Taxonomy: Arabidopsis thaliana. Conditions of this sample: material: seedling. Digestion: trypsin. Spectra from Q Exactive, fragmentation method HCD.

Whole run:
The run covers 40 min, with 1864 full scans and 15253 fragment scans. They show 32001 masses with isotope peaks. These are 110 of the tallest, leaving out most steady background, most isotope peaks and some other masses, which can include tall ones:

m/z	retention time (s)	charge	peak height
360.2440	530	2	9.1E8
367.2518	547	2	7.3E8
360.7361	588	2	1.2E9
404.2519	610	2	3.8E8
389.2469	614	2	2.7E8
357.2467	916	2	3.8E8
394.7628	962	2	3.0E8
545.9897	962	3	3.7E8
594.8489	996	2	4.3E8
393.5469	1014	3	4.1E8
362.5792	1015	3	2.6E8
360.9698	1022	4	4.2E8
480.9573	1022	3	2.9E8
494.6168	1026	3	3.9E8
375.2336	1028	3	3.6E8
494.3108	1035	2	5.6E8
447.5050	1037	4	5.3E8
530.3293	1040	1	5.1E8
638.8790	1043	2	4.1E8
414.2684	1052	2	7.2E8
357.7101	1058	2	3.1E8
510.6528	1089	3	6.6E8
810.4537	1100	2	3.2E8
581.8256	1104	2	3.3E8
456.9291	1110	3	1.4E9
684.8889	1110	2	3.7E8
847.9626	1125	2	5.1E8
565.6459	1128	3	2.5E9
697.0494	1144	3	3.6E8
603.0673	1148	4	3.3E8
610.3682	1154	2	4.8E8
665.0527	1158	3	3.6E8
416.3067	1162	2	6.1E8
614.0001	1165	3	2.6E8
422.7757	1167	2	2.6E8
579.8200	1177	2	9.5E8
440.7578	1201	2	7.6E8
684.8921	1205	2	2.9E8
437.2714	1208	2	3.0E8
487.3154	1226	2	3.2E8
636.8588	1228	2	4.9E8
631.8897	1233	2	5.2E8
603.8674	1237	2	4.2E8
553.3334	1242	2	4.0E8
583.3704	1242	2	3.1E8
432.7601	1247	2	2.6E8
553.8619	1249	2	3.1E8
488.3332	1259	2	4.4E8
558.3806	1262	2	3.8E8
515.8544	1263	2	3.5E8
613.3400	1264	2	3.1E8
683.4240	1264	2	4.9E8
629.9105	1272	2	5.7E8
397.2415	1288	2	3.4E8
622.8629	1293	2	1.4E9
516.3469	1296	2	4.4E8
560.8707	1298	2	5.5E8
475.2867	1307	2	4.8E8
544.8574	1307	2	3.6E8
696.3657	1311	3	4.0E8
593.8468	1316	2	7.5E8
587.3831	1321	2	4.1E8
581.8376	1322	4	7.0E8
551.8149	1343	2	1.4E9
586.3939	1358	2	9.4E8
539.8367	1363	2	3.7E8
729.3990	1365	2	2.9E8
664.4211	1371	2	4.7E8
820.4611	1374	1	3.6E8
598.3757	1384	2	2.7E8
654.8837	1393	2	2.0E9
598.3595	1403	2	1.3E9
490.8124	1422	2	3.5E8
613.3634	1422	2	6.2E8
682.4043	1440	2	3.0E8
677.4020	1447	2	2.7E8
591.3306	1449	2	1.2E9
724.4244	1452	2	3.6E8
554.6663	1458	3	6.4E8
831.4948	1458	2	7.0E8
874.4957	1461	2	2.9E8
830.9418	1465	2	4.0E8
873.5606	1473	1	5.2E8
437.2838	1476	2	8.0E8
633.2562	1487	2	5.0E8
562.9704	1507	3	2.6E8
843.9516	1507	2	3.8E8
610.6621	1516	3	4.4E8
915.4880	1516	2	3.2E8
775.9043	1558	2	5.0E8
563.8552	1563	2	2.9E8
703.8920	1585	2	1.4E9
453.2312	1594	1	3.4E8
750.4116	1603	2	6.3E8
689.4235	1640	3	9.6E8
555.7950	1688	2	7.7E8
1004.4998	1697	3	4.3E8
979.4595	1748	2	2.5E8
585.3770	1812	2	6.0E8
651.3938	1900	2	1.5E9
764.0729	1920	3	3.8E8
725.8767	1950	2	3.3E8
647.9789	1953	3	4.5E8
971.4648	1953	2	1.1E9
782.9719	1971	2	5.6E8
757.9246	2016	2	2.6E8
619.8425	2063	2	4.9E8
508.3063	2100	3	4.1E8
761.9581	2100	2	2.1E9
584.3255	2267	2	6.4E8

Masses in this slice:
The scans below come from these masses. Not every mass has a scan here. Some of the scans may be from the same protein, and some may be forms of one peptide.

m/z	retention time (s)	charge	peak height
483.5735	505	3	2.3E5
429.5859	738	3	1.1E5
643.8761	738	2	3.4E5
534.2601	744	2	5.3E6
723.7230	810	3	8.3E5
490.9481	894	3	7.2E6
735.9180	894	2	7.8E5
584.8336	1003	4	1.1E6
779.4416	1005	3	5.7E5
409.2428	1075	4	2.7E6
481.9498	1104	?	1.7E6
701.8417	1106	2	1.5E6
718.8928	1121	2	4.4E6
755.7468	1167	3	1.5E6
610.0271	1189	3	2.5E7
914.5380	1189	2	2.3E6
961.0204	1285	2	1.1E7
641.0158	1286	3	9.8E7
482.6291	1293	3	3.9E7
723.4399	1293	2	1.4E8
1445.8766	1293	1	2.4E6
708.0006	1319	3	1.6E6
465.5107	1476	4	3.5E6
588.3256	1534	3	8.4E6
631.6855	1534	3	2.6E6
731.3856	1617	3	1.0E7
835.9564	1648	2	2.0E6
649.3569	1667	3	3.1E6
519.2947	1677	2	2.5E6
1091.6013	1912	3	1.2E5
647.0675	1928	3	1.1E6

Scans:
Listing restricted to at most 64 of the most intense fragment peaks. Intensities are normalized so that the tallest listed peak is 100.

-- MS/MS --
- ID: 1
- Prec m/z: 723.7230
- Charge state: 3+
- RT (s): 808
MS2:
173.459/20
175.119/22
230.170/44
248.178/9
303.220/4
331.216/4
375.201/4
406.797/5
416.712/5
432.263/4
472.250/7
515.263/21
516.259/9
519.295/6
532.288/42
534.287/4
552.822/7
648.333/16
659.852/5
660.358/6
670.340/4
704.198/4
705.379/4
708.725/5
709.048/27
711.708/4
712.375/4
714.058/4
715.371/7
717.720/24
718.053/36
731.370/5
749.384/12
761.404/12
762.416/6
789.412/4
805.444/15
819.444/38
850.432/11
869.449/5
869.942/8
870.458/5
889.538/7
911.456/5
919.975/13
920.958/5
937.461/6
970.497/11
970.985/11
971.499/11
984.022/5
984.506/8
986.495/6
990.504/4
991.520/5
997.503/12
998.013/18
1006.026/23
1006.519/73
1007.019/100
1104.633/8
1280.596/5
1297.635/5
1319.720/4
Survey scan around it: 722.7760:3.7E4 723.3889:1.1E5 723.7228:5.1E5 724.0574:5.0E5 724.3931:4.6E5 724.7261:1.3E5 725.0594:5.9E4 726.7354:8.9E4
Fragment annotation: y_1 (175.12) | whole tag (230.17) | a_1 (303.22) | b_1 (331.22) | b_2 (432.26) | y_4-17 (515.26) | b_3 (519.30) | y_4 (532.29) | y_7^2 (552.82) | b_4 (648.33) | y_9^2 (660.36) | prec-18^3 (717.72) | prec-17^3 (718.05) | b_5-18 (731.37) | b_5 (749.38) | y_11^2 (761.40) | b_11^2 (819.44) | b_6 (850.43) | y_13^2 (869.45) | y_5 (889.54) | y_14-17^2 (911.46) | y_14^2 (919.98) | b_7 (937.46) | b_14^2 (998.01) | y_7 (1104.63) | b_10 (1280.60) | y_9 (1319.72)
Possible peptides:
1. [+229.1629]-TTSETTSQSQK[+229.1629]PPYR (confidence 99%)
Protein: Auxilin-related protein 2 (At4g12770, Q0WQ57)

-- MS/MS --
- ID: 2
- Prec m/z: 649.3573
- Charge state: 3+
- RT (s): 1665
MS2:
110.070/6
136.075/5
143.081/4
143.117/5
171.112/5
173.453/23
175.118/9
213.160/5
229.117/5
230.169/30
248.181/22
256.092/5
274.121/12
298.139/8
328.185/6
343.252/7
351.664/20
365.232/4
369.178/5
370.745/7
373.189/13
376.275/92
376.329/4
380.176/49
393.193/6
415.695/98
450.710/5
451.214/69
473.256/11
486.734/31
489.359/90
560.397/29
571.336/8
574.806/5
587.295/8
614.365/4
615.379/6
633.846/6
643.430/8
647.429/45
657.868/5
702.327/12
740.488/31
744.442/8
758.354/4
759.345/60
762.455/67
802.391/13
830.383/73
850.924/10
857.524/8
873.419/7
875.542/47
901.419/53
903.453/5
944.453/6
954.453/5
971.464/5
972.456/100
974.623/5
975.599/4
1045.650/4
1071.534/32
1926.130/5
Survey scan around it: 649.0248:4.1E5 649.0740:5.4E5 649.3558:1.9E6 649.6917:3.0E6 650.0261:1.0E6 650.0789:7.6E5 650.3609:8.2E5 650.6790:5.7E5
Fragment annotation: internal AA (143.08) | internal AV-28 (143.12) | internal AV (171.11) | internal VL (213.16) | internal LD (229.12) | whole tag (230.17) | internal VLD (328.19) | y_1 (376.28) | b_3 (473.26) | y_2 (489.36) | y_3 (560.40) | b_4 (587.30) | y_11-17^2 (614.37) | y_4 (647.43) | b_5 (702.33) | y_5-18 (744.44) | b_6 (759.35) | y_5 (762.46) | a_7 (802.39) | b_7 (830.38) | y_6-18 (857.52) | y_6 (875.54) | b_8 (901.42) | b_9-18 (954.45) | b_9 (972.46) | y_8 (1045.65) | b_10 (1071.53)
Possible peptides:
1. [+229.1629]-AGDNDGAAAVLDSAIK[+229.1629] (confidence 99%)
Protein: Signal recognition particle subunit SRP72 (At1g67680, Q9FXD4)

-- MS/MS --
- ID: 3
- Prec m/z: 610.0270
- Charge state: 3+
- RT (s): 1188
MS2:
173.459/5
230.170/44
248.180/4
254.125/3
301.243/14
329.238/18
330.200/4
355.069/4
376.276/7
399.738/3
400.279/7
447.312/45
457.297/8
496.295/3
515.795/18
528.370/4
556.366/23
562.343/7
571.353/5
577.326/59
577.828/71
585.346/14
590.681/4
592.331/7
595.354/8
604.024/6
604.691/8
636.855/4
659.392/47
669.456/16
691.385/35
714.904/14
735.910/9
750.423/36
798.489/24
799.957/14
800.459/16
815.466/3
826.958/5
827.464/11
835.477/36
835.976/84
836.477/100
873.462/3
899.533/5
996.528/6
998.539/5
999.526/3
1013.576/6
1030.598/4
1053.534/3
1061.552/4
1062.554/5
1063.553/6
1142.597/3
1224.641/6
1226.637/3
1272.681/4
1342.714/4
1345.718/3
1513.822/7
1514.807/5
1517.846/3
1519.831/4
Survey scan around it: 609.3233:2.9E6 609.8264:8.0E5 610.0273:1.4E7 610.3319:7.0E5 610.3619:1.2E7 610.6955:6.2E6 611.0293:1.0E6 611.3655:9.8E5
Fragment annotation: whole tag (230.17) | a_1 (301.24) | b_1 (329.24) | y_4^2 (330.20) | y_1 (376.28) | y_5-17^2 (399.74) | b_2 (400.28) | y_2 (447.31) | b_3 (457.30) | y_7^2 (515.80) | a_4 (528.37) | b_4 (556.37) | y_3 (562.34) | b_9^2 (585.35) | prec-18^3 (604.02) | y_9^2 (636.86) | y_4 (659.39) | b_5 (669.46) | b_11^2 (691.39) | y_11^2 (714.90) | y_12^2 (750.42) | b_6 (798.49) | b_7 (899.53) | b_8 (1013.58) | y_8-17 (1142.60)
Possible peptides:
1. [+229.1629]-VAGVLETNRPDAK[+229.1629] (confidence 99%)
Protein: 26S proteasome non-ATPase regulatory subunit 6 homolog (RPN7, Q93Y35)

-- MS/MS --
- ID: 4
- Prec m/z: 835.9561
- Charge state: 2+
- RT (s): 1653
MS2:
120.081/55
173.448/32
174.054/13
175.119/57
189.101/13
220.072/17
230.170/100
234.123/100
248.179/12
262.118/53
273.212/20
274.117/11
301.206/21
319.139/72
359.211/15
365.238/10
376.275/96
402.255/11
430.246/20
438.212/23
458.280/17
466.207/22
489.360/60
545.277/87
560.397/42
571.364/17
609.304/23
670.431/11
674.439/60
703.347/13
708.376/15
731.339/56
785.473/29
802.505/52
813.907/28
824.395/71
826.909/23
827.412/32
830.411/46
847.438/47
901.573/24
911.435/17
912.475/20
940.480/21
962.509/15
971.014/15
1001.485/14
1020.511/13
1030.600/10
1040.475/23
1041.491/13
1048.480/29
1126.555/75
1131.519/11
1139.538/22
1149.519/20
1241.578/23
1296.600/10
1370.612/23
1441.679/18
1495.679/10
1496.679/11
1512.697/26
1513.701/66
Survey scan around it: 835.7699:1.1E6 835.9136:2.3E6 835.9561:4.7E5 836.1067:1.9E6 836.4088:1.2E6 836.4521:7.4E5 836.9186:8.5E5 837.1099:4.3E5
Fragment annotation: whole tag (230.17) | b_1 (359.21) | y_1 (376.28) | b_2 (458.28) | b_3 (571.36) | b_4 (670.43) | y_6 (1001.49)
Possible peptides:
1. [+229.1629]-EVIVYMDESK[+229.1629] (confidence 90%)
Protein: Nuclear pore complex protein NUP98A (NUP98A, Q8RY25)

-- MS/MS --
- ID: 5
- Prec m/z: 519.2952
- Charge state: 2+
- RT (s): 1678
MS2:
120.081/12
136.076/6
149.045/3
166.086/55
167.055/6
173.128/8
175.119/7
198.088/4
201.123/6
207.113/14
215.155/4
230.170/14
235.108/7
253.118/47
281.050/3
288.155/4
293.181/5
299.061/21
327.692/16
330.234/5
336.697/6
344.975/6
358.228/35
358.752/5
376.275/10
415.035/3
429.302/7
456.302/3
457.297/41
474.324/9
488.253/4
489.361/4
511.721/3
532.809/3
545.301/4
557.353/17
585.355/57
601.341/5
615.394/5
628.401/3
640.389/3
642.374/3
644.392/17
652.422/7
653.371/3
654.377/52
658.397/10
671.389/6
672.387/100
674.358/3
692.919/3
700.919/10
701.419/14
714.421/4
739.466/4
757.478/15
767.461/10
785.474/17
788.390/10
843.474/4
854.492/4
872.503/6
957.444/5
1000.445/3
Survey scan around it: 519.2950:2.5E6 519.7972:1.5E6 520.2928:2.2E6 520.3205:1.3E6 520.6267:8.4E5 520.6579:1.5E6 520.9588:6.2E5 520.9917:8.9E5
Fragment annotation: none
Possible peptides: no confident match

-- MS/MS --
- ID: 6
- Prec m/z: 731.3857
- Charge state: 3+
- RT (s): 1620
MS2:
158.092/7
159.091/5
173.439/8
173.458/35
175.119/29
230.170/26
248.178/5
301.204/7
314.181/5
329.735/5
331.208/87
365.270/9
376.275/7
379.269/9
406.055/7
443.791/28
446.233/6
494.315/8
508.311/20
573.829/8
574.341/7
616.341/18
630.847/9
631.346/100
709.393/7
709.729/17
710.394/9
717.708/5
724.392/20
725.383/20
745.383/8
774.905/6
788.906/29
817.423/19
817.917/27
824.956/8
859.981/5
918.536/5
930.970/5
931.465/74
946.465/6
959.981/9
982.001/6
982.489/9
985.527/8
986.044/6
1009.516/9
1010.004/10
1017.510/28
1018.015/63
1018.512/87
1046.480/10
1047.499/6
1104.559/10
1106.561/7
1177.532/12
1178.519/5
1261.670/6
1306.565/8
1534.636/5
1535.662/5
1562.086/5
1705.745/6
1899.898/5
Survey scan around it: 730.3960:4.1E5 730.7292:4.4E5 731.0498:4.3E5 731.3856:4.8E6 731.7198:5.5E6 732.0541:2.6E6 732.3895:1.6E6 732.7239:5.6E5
Fragment annotation: y_1-17 (158.09) | immonium W (159.09) | y_1 (175.12) | whole tag (230.17) | b_1 (301.20) | y_3-17 (314.18) | b_2^2 (329.74) | y_3 (331.21) | b_3^2 (379.27) | b_4^2 (443.79) | y_4 (446.23) | b_5^2 (508.31) | b_6^2 (573.83) | y_6 (616.34) | b_7^2 (631.35) | b_8^2 (724.39) | prec-18^3 (725.38) | y_7 (745.38) | b_9^2 (788.91) | b_10^2 (817.42) | y_8 (931.47) | y_14^2 (946.47) | b_13^2 (959.98) | b_14^2 (1009.52) | y_9 (1046.48) | y_10 (1177.53) | b_7 (1261.67) | y_11 (1306.57)
Possible peptides:
1. [+229.1629]-AK[+229.1629]VEEMDWEGIDGVR (confidence 99%)
Protein: Protein transport protein SEC23 F (SEC23F, Q8VXX0)

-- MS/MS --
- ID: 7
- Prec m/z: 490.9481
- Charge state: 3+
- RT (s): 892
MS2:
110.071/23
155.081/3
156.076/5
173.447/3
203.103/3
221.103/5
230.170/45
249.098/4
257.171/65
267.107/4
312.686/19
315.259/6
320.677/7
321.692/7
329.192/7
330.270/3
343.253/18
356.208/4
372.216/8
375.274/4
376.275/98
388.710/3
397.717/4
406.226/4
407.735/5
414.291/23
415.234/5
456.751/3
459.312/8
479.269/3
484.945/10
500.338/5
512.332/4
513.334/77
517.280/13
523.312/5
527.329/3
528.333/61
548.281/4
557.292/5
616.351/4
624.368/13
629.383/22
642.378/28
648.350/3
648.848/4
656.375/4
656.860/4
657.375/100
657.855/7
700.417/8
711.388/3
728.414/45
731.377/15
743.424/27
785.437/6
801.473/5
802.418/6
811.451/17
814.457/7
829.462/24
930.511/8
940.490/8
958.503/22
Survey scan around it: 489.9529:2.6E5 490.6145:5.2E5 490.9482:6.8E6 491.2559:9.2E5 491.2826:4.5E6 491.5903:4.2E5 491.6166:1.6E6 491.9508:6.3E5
Fragment annotation: immonium H (110.07) | whole tag (230.17) | internal EH-18 (249.10) | y_2^2 (257.17) | internal EH (267.11) | y_3-18^2 (312.69) | a_1 (315.26) | y_3^2 (321.69) | b_1 (343.25) | y_4^2 (372.22) | y_1 (376.28) | y_5^2 (407.74) | b_2 (414.29) | prec-18^3 (484.95) | a_3 (500.34) | y_2 (513.33) | b_3 (528.33) | b_8^2 (548.28) | y_3-18 (624.37) | a_4 (629.38) | y_3 (642.38) | b_4 (657.38) | a_5 (700.42) | b_5-17 (711.39) | b_5 (728.41) | y_4 (743.42) | b_6-18 (811.45) | y_5 (814.46) | b_6 (829.46) | a_7 (930.51) | b_7-18 (940.49) | b_7 (958.50)
Possible peptides:
1. [+229.1629]-LANEATEHK[+229.1629] (confidence 99%)
Protein: UDP-glycosyltransferase 85A2 (UGT85A2, Q9ZWJ3)

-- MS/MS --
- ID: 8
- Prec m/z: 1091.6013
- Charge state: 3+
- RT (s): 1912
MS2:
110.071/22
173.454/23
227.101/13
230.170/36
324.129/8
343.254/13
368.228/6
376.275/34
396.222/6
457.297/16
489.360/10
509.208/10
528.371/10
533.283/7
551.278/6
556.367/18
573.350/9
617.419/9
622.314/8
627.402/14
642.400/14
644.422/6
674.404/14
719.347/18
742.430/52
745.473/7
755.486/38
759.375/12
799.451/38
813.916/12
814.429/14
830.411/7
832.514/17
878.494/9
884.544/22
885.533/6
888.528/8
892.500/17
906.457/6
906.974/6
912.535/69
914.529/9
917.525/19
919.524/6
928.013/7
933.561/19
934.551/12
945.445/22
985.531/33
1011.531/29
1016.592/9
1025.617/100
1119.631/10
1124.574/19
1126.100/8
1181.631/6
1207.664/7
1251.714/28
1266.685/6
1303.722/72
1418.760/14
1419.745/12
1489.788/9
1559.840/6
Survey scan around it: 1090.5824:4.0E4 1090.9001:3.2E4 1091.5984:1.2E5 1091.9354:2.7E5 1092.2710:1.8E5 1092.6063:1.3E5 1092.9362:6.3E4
Fragment annotation: immonium H (110.07) | internal PE (227.10) | whole tag (230.17) | internal HAD (324.13) | b_1 (343.25) | y_1 (376.28) | internal PLGGA (396.22) | b_2 (457.30) | y_2 (489.36) | a_3 (528.37) | internal PLGGAH (533.28) | b_3 (556.37) | y_3 (617.42) | b_4 (627.40) | b_5 (742.43) | y_4 (745.47) | b_6 (799.45) | y_5 (832.51) | a_7 (884.54) | b_16^2 (892.50) | y_15^2 (906.46) | b_7 (912.54) | b_17^2 (928.01) | y_6 (933.56) | b_18^2 (985.53) | y_17^2 (1011.53) | b_8 (1025.62) | y_7 (1119.63) | y_19^2 (1124.57) | b_10 (1251.71) | y_9 (1303.72) | y_10 (1418.76) | y_11 (1489.79)
Possible peptides:
1. [+229.1629]-LNVADGIIPEPLGGAHADPSWTSQQIK[+229.1629] (confidence 90%)
Protein: Acetyl-coenzyme A carboxylase carboxyl transferase subunit alpha, chloroplastic (CAC3, Q9LD43)

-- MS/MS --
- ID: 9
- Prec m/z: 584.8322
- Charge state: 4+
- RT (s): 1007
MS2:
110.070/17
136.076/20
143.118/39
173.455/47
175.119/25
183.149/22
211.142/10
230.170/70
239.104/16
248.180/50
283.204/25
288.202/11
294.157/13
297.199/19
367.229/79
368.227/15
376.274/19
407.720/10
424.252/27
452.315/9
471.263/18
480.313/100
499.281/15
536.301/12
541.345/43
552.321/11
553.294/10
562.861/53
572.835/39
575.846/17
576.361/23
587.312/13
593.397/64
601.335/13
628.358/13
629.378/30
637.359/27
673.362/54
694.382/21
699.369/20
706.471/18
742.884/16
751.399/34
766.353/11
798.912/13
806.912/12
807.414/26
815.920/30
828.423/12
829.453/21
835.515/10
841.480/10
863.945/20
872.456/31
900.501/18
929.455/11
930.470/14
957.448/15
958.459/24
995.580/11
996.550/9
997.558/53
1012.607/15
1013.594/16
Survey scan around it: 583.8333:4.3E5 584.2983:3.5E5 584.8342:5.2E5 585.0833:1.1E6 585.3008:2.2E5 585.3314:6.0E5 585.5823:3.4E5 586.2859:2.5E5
Fragment annotation: immonium H (110.07) | y_1 (175.12) | whole tag (230.17) | b_3^2 (297.20) | b_1 (367.23) | a_2 (452.32) | b_2 (480.31) | y_8^2 (572.84) | b_3 (593.40) | y_9^2 (637.36) | y_6 (673.36) | y_10^2 (694.38) | y_11-17^2 (742.88) | y_11^2 (751.40) | y_12-18^2 (806.91) | y_12-17^2 (807.41) | y_12^2 (815.92) | b_5 (835.52) | y_13-17^2 (863.95) | y_13^2 (872.46) | y_7-18 (1012.61) | y_7-17 (1013.59)
Possible peptides:
1. [+229.1629]-HIILENNENK[+229.1629]PVTNSR (confidence 99%)
Protein: YTH domain-containing family protein (YUP8H12R.13, O64526)

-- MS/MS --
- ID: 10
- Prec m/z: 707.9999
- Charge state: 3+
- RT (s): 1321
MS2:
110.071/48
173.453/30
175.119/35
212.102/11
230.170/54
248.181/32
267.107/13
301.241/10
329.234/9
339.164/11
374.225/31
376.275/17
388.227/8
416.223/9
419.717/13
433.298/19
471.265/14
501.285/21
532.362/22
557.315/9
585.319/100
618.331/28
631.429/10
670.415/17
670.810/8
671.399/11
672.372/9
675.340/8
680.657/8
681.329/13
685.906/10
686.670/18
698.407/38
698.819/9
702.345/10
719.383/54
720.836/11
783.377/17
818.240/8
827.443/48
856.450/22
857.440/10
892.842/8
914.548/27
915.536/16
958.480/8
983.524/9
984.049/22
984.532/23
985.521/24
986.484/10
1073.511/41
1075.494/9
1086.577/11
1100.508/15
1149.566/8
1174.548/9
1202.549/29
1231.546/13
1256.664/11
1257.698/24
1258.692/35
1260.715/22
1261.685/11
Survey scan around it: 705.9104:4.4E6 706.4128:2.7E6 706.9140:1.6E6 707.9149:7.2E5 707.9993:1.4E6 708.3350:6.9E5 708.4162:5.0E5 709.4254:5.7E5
Fragment annotation: immonium H (110.07) | y_1 (175.12) | whole tag (230.17) | b_2 (374.23) | y_3 (388.23) | y_4-64 (471.27) | b_4 (585.32) | y_5-64 (618.33) | prec-64^3 (686.67) | b_5 (698.41) | y_6-64 (719.38) | b_11^2 (720.84) | y_6 (783.38) | b_6 (827.44) | b_7 (958.48) | b_8 (1073.51) | y_9-64 (1100.51) | b_9 (1202.55) | y_10-64 (1231.55)
Possible peptides:
1. [+229.1629]-GSPNIEMDEHTFM[+15.9949]VNR (confidence 99%)
Protein: Phosphoenolpyruvate carboxykinase (ATP) 1 (PCK1, Q9T074)

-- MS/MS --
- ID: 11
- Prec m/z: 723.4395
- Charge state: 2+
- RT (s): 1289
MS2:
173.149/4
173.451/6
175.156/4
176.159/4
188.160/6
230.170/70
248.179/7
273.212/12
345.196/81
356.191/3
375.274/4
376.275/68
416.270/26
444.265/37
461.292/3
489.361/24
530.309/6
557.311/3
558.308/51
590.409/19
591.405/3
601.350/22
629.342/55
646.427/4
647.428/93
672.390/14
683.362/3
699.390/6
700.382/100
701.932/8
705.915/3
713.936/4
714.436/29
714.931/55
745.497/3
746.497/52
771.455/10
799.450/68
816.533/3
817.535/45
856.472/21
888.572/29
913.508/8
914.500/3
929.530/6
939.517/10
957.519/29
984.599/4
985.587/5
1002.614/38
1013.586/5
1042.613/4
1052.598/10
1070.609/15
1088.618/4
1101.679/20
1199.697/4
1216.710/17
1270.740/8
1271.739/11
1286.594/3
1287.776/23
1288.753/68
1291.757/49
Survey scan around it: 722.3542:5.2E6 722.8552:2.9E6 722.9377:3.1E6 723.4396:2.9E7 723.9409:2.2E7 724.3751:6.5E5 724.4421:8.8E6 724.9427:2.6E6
Fragment annotation: whole tag (230.17) | b_1 (345.20) | internal VNAA (356.19) | y_1 (376.28) | a_2 (416.27) | b_2 (444.27) | y_2 (489.36) | a_3 (530.31) | b_3 (558.31) | y_3 (590.41) | a_4 (601.35) | b_4 (629.34) | y_4 (647.43) | a_5 (672.39) | b_5-17 (683.36) | b_5 (700.38) | prec-18^2 (714.44) | prec-17^2 (714.93) | y_5 (746.50) | a_6 (771.46) | b_6 (799.45) | y_6 (817.54) | b_7 (856.47) | y_7 (888.57) | a_8 (929.53) | b_8-18 (939.52) | b_8 (957.52) | y_8-18 (984.60) | y_8-17 (985.59) | y_8 (1002.61) | a_9 (1042.61) | b_9-18 (1052.60) | b_9 (1070.61) | y_9 (1101.68)
Possible peptides:
1. [+229.1629]-DVNAAVGTIK[+229.1629] (confidence 99%)
Protein: Tubulin alpha-5 chain (TUBA5, B9DHQ0) (or a close relative)

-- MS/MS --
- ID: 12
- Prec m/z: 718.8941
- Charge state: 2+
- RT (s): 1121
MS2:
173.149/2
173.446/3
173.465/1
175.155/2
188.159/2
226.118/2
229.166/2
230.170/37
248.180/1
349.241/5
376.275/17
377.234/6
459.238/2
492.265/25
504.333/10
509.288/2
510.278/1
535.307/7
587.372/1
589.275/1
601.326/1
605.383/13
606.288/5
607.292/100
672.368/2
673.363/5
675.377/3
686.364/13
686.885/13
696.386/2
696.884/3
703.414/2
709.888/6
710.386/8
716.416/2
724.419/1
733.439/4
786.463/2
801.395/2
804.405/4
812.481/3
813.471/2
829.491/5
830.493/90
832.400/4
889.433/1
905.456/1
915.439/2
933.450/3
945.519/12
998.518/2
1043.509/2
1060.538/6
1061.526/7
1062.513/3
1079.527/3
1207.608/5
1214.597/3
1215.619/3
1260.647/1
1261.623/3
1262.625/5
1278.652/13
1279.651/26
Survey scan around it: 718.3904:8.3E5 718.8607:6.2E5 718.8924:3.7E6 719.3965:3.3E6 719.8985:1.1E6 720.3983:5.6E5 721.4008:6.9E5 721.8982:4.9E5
Fragment annotation: internal PQ (226.12) | whole tag (230.17) | a_1 (349.24) | y_1 (376.28) | b_1 (377.23) | b_2 (492.27) | y_2 (504.33) | y_3-18 (587.37) | b_3-18 (589.28) | y_3 (605.38) | b_3 (607.29) | prec-18^2 (709.89) | prec-18^2 isotope (710.39) | y_4-17 (716.42) | y_4 (733.44) | a_5 (804.41) | y_5-18 (812.48) | y_5-17 (813.47) | y_5 (830.49) | b_5 (832.40) | a_6 (905.46) | b_6-18 (915.44) | b_6 (933.45) | y_6 (945.52) | y_7 (1060.54)
Possible peptides:
1. [+229.1629]-FDDPQTQK[+229.1629] (confidence 99%)
Protein: Heat shock 70 kDa protein 9, mitochondrial (HSP70-9, Q8GUM2) (or a close relative)

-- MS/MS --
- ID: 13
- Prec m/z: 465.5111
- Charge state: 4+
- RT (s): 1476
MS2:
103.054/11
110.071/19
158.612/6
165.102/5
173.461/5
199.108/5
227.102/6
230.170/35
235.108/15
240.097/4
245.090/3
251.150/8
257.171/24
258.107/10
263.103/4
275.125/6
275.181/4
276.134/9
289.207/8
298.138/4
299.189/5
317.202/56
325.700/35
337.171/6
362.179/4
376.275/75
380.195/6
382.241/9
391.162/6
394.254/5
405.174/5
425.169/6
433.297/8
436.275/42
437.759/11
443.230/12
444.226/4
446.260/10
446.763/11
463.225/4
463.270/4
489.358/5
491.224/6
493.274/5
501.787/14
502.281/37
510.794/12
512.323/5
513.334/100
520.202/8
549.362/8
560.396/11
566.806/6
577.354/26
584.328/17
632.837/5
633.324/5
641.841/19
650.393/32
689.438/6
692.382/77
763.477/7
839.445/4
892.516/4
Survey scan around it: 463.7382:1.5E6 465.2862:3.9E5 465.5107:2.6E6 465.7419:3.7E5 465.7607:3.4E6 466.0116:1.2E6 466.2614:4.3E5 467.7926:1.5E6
Fragment annotation: immonium H (110.07) | whole tag (230.17) | internal DF-28 (235.11) | internal QE-18 (240.10) | internal LH (251.15) | y_2^2 (257.17) | internal QE (258.11) | internal DF (263.10) | internal HH (275.13) | internal FQ (276.13) | a_1 (289.21) | b_1 (317.20) | y_3^2 (325.70) | internal ELH-18 (362.18) | y_1 (376.28) | internal ELH (380.20) | y_4^2 (382.24) | internal DFQ (391.16) | internal FQE (405.17) | a_2 (436.28) | y_5-18^2 (437.76) | b_2-18 (446.26) | y_5^2 (446.76) | y_6-18^2 (501.79) | y_6-17^2 (502.28) | y_6^2 (510.79) | y_2 (513.33) | internal DFQE (520.20) | a_3 (549.36) | b_3 (577.35) | y_7^2 (584.33) | y_8-18^2 (632.84) | y_8-17^2 (633.32) | y_8^2 (641.84) | y_3 (650.39) | b_4 (692.38) | y_4 (763.48) | b_5 (839.45) | y_5 (892.52)
Possible peptides:
1. [+229.1629]-SFIDFQELHHK[+229.1629] (confidence 99%)
Protein: F1K23.12 (Q9SHQ0)

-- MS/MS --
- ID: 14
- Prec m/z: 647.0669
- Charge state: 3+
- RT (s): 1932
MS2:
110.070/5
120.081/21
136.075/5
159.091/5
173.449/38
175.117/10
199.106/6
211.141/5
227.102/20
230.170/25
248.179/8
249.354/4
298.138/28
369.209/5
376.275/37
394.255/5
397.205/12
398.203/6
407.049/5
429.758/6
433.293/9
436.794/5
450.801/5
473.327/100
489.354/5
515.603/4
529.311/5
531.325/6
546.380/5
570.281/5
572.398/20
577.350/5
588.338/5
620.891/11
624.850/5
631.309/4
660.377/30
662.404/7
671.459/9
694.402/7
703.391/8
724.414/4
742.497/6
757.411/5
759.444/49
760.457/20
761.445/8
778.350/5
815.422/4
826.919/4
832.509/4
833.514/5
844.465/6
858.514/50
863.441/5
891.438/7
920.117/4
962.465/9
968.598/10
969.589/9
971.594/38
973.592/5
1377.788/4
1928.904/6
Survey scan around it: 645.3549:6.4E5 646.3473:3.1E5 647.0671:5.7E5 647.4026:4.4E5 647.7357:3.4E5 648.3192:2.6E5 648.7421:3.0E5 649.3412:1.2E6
Fragment annotation: internal PE-28 (199.11) | internal PE (227.10) | whole tag (230.17) | internal PEA (298.14) | y_1 (376.28) | internal PEAV (397.21) | y_2 (473.33) | b_3 (531.33) | y_3 (572.40) | b_4 (660.38) | y_4 (671.46) | y_5 (742.50) | b_5 (759.44) | b_6 (858.51) | y_7 (968.60) | b_7 (971.59)
Possible peptides:
1. [+229.1629]-STLEVVLPEAVVPK[+229.1629] (confidence 99%)
Protein: RNA-binding KH domain-containing protein RCF3 (RCF3, Q8W4B1)

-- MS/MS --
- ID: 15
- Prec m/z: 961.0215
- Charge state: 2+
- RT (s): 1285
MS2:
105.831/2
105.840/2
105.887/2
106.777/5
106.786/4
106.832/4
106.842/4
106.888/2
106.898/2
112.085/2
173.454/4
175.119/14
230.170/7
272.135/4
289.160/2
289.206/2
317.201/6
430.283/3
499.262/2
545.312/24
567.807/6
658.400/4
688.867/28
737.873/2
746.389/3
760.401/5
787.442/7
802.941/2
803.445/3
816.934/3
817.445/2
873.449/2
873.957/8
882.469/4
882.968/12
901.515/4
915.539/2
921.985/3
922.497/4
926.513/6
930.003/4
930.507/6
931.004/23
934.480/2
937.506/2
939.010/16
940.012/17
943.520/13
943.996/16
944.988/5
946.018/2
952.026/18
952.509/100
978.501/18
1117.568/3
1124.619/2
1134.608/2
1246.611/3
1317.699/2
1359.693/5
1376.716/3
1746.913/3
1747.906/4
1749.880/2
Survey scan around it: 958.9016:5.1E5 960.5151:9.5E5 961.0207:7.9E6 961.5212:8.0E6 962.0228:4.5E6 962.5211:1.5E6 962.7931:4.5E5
Fragment annotation: immonium R-17 (112.09) | y_1 (175.12) | whole tag (230.17) | y_2-17 (272.14) | y_2 (289.16) | a_1 (289.21) | b_1 (317.20) | b_2 (430.28) | y_4-17 (499.26) | b_3 (545.31) | y_9^2 (567.81) | b_4 (658.40) | y_11^2 (688.87) | y_12-17^2 (737.87) | y_12^2 (746.39) | b_11^2 (760.40) | b_5 (787.44) | b_12^2 (816.93) | b_13^2 (873.96) | b_6-17 (926.51) | prec-18^2 (952.03) | prec-17^2 (952.51) | y_8 (978.50) | y_9-17 (1117.57) | b_8-17 (1124.62) | y_9 (1134.61) | y_10-17 (1246.61) | y_11-17 (1359.69) | y_11 (1376.72) | b_13 (1746.91) | b_13 isotope (1747.91)
Possible peptides:
1. [+229.1629]-SLDIERPTYTNLNR (confidence 99%)
Protein: Tubulin alpha-5 chain (TUBA5, B9DHQ0)

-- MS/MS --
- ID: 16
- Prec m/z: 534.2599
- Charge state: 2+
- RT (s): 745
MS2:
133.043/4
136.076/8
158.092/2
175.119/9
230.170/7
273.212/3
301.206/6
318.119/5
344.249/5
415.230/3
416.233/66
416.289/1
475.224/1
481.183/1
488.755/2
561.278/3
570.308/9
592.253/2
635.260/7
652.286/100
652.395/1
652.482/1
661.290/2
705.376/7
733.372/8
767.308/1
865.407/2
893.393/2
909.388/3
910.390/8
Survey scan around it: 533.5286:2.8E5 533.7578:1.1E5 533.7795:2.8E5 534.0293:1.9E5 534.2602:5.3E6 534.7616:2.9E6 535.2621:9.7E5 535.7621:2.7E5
Fragment annotation: immonium C(cam) (133.04) | immonium Y (136.08) | y_1-17 (158.09) | y_1 (175.12) | whole tag (230.17) | a_1 (273.21) | b_1 (301.21) | y_2-17 (318.12) | b_2 (416.23) | y_3-17 (481.18) | b_4 (570.31) | y_5-17 (635.26) | y_5 (652.29) | a_5 (705.38) | b_5 (733.37) | y_6 (767.31) | a_6 (865.41) | b_6 (893.39)
Possible peptides:
1. [+229.1629]-ADPGYC[+57.0215]R (confidence 99%)
Protein: Nuclear pore complex protein NUP98A (NUP98A, Q8RY25)

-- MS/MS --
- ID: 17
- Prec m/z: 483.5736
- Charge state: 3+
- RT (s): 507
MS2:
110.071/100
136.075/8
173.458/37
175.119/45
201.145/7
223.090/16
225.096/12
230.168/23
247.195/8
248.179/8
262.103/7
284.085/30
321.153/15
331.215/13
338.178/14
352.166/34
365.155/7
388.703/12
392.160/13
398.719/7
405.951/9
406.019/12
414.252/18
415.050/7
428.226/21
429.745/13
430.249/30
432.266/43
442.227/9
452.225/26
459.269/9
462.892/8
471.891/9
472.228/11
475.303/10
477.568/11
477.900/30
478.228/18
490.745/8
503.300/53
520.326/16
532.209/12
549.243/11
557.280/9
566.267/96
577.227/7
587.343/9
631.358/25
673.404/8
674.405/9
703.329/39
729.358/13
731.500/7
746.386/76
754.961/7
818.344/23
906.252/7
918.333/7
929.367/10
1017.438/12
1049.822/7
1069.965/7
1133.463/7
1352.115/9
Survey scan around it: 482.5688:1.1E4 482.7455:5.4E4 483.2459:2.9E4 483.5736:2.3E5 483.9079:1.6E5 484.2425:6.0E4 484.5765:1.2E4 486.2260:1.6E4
Fragment annotation: immonium H (110.07) | immonium Y (136.08) | y_1 (175.12) | whole tag (230.17) | y_2-17 (321.15) | b_1 (331.22) | y_2 (338.18) | y_5^2 (352.17) | b_2-18 (414.25) | b_2 (432.27) | b_6^2 (442.23) | y_3 (452.23) | a_3 (475.30) | prec-18^3 (477.57) | prec-17^3 (477.90) | b_3 (503.30) | y_4-17 (549.24) | y_4 (566.27) | b_4 (631.36) | y_5 (703.33) | b_5-17 (729.36) | b_5 (746.39) | y_6 (818.34) | y_8 (1017.44)
Possible peptides:
1. [+229.1629]-TTAQDHNNYR (confidence 99%)
Protein: hypothetical protein (AT9943_LOCUS1679, A0A7G2DXE0)

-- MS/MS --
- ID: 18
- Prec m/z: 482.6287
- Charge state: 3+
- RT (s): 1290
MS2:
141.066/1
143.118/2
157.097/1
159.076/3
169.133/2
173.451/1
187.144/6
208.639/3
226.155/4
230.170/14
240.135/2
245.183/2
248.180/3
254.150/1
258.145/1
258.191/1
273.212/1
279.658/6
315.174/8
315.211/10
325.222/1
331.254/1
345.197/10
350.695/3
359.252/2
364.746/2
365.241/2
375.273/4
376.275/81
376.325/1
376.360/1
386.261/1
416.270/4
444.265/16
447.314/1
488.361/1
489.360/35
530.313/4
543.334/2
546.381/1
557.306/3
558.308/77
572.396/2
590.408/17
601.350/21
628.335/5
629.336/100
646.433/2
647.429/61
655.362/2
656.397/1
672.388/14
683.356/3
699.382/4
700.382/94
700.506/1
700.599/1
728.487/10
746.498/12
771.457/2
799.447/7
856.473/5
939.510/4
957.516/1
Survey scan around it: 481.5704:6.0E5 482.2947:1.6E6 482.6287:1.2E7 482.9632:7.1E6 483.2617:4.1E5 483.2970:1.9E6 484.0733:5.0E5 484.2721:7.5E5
Same neutral mass as scan 11, in a different charge state and at about the same time. Recurring here: scan 11's b_6, b_7, b_8, y_1, y_2, y_3, y_4 and y_5.
Fragment annotation: internal GT-18 (141.07) | internal VG (157.10) | internal GT (159.08) | whole tag (230.17) | internal VGT-18 (240.14) | y_2^2 (245.18) | internal VGT (258.15) | y_4-18^2 (315.21) | b_1 (345.20) | y_1-17 (359.25) | y_5-18^2 (364.75) | y_5-17^2 (365.24) | y_1 (376.28) | a_2 (416.27) | b_2 (444.27) | y_2 (489.36) | a_3 (530.31) | b_3 (558.31) | y_3-18 (572.40) | y_3 (590.41) | y_4 (647.43) | a_5 (672.39) | b_5-17 (683.36) | b_5 (700.38) | y_5-18 (728.49) | y_5 (746.50) | a_6 (771.46) | b_6 (799.45) | b_7 (856.47) | b_8-18 (939.51) | b_8 (957.52)
Possible peptides:
1. [+229.1629]-DVNAAVGTIK[+229.1629] (confidence 99%)
Protein: Tubulin alpha-5 chain (TUBA5, B9DHQ0) (or a close relative)

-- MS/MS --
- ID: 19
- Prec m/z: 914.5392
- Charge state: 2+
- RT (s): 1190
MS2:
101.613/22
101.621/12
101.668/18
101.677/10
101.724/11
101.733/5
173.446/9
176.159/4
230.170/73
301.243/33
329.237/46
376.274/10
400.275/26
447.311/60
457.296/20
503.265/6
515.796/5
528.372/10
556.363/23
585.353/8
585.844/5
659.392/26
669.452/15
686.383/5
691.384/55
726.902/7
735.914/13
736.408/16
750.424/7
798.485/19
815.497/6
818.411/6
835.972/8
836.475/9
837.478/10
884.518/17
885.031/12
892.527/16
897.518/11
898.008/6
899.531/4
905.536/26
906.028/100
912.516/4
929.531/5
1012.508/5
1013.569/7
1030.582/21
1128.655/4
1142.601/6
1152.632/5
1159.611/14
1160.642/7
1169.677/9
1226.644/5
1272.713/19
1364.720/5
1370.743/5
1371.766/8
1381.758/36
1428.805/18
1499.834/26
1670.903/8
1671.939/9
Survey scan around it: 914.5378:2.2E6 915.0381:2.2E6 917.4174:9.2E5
The same neutral mass as scan 3, at another charge and at about the same time. Shared peaks include scan 3's b_8, b_9^2, b_11^2, y_1, y_2, y_4, y_7^2 and y_12^2.
Fragment annotation: whole tag (230.17) | a_1 (301.24) | b_1 (329.24) | y_1 (376.27) | b_2 (400.28) | y_2 (447.31) | b_3 (457.30) | y_7^2 (515.80) | a_4 (528.37) | b_4 (556.36) | b_9^2 (585.35) | y_4 (659.39) | b_5 (669.45) | y_10^2 (686.38) | b_11^2 (691.38) | b_12^2 (726.90) | y_12^2 (750.42) | b_6 (798.49) | y_5 (815.50) | b_7 (899.53) | prec-18^2 (905.54) | prec-17^2 (906.03) | y_6-17 (912.52) | y_6 (929.53) | b_8 (1013.57) | y_7 (1030.58) | y_8-17 (1142.60) | y_8 (1159.61) | b_9 (1169.68) | y_9 (1272.71) | b_11-17 (1364.72) | y_10 (1371.77) | b_11 (1381.76) | y_11 (1428.81) | y_12 (1499.83)
Possible peptides:
1. [+229.1629]-VAGVLETNRPDAK[+229.1629] (confidence 99%)
Protein: 26S proteasome non-ATPase regulatory subunit 6 homolog (RPN7, Q93Y35)

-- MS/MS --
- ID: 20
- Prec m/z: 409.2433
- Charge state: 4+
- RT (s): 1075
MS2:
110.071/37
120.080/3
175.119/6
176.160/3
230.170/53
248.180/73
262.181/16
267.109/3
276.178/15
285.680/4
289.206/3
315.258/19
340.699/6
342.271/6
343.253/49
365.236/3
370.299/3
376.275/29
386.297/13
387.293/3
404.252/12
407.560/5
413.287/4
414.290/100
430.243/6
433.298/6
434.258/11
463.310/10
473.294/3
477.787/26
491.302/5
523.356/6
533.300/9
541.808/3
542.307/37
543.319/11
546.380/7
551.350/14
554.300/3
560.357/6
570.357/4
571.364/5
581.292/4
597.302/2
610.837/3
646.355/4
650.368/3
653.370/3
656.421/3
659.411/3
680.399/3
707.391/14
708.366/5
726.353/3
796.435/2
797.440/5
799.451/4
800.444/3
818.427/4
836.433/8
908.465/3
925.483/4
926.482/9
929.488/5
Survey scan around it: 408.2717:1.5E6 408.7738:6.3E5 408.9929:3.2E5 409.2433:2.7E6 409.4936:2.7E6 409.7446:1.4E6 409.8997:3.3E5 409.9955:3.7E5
Fragment annotation: none
Possible peptides: unidentified

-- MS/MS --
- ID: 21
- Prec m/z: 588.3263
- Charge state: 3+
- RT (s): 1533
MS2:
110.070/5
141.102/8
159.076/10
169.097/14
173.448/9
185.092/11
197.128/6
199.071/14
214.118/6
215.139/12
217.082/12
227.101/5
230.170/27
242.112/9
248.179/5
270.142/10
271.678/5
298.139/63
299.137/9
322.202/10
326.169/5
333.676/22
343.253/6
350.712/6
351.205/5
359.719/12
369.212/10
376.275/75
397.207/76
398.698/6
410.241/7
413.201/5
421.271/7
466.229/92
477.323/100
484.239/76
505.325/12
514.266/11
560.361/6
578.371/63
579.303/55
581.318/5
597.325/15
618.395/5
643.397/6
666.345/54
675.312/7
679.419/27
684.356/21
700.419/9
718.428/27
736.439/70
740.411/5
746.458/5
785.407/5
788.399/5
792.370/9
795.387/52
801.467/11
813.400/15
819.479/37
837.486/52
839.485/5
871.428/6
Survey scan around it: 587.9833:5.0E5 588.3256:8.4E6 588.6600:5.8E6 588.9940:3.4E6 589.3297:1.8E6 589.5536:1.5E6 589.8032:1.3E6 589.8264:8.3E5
Fragment annotation: none
Possible peptides: no confident match

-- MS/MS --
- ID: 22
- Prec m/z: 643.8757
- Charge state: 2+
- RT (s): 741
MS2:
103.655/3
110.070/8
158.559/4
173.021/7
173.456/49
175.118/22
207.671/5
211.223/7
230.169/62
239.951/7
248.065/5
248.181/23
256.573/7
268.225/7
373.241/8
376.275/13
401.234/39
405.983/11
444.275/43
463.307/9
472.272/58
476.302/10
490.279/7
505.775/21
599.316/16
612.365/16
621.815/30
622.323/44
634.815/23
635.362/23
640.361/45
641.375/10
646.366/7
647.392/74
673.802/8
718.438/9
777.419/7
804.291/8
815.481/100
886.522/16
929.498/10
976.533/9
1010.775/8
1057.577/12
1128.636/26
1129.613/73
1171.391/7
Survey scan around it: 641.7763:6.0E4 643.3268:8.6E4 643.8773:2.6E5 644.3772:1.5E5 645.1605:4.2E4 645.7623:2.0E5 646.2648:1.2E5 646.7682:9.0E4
Fragment annotation: whole tag (230.17) | a_2 (373.24) | y_1 (376.28) | b_2 (401.23) | a_3 (444.28) | y_2 (463.31) | b_3 (472.27) | a_5 (612.37) | prec-17^2 (635.36) | b_5 (640.36) | y_4 (647.39) | y_6 (815.48) | y_7 (886.52)
Possible peptides:
1. [+229.1629]-GNAPAPSSK[+229.1629] (confidence 99%)
Protein: Signal recognition particle subunit SRP72 (At1g67680, Q9FXD4)

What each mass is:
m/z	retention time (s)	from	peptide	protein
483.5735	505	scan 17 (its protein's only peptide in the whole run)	[+229.1629]-TTAQDHNNYR	hypothetical protein (A0A7G2DXE0) (rests on one peptide)
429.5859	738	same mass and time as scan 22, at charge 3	[+229.1629]-GNAPAPSSK[+229.1629]	Signal recognition particle subunit SRP72 (Q9FXD4)
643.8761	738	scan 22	[+229.1629]-GNAPAPSSK[+229.1629]	Signal recognition particle subunit SRP72 (Q9FXD4)
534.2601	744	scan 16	[+229.1629]-ADPGYC[+57.0215]R	NUP98A
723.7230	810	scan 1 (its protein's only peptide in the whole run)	[+229.1629]-TTSETTSQSQK[+229.1629]PPYR	At4g12770 (rests on one peptide)
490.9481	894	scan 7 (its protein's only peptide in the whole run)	[+229.1629]-LANEATEHK[+229.1629]	UGT85A2 (rests on one peptide)
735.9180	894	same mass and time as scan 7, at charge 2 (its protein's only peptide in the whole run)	[+229.1629]-LANEATEHK[+229.1629]	UGT85A2 (rests on one peptide)
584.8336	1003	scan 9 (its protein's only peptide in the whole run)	[+229.1629]-HIILENNENK[+229.1629]PVTNSR	YUP8H12R.13 (rests on one peptide)
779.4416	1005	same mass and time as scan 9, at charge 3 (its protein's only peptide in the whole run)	[+229.1629]-HIILENNENK[+229.1629]PVTNSR	YUP8H12R.13 (rests on one peptide)
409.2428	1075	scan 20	unknown	-
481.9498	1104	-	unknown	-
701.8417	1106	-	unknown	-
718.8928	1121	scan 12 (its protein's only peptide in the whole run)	[+229.1629]-FDDPQTQK[+229.1629]	HSP70-9 (or a close relative) (rests on one peptide)
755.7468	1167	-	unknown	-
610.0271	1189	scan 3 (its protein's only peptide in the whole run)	[+229.1629]-VAGVLETNRPDAK[+229.1629]	RPN7 (rests on one peptide)
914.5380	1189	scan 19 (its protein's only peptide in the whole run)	[+229.1629]-VAGVLETNRPDAK[+229.1629]	RPN7 (rests on one peptide)
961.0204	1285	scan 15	[+229.1629]-SLDIERPTYTNLNR	TUBA5
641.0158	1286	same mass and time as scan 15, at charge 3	[+229.1629]-SLDIERPTYTNLNR	TUBA5
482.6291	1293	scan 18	[+229.1629]-DVNAAVGTIK[+229.1629]	TUBA5 (or a close relative)
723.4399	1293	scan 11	[+229.1629]-DVNAAVGTIK[+229.1629]	TUBA5 (or a close relative)
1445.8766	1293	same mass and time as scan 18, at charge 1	[+229.1629]-DVNAAVGTIK[+229.1629]	TUBA5 (or a close relative)
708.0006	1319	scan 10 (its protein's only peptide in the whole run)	[+229.1629]-GSPNIEMDEHTFM[+15.9949]VNR	PCK1 (rests on one peptide)
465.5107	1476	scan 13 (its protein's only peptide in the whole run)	[+229.1629]-SFIDFQELHHK[+229.1629]	F1K23.12 (Q9SHQ0) (rests on one peptide)
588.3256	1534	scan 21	unknown	-
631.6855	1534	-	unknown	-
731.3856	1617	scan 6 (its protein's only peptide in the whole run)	[+229.1629]-AK[+229.1629]VEEMDWEGIDGVR	SEC23F (rests on one peptide)
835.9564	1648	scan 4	[+229.1629]-EVIVYMDESK[+229.1629]	NUP98A
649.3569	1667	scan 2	[+229.1629]-AGDNDGAAAVLDSAIK[+229.1629]	Signal recognition particle subunit SRP72 (Q9FXD4)
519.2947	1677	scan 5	unknown	-
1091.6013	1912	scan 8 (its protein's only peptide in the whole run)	[+229.1629]-LNVADGIIPEPLGGAHADPSWTSQQIK[+229.1629]	CAC3 (rests on one peptide)
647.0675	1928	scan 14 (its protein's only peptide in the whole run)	[+229.1629]-STLEVVLPEAVVPK[+229.1629]	RCF3 (rests on one peptide)

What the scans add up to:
- Scans 2 and 22: 2 peptides of Signal recognition particle subunit SRP72 (At1g67680, Q9FXD4). These scans cover residues 444-459 and 648-656 of its 664 residues.
- Scans 4 and 16: 2 peptides of Nuclear pore complex protein NUP98A (NUP98A, Q8RY25). These scans cover residues 903-909 and 947-956 of its 1041 residues.
- Scans 11, 15 and 18: 2 peptides of Tubulin alpha-5 chain (TUBA5, B9DHQ0). These scans cover residues 216-229 and 327-336 of its 450 residues. 1 of the peptides could also come from a close relative.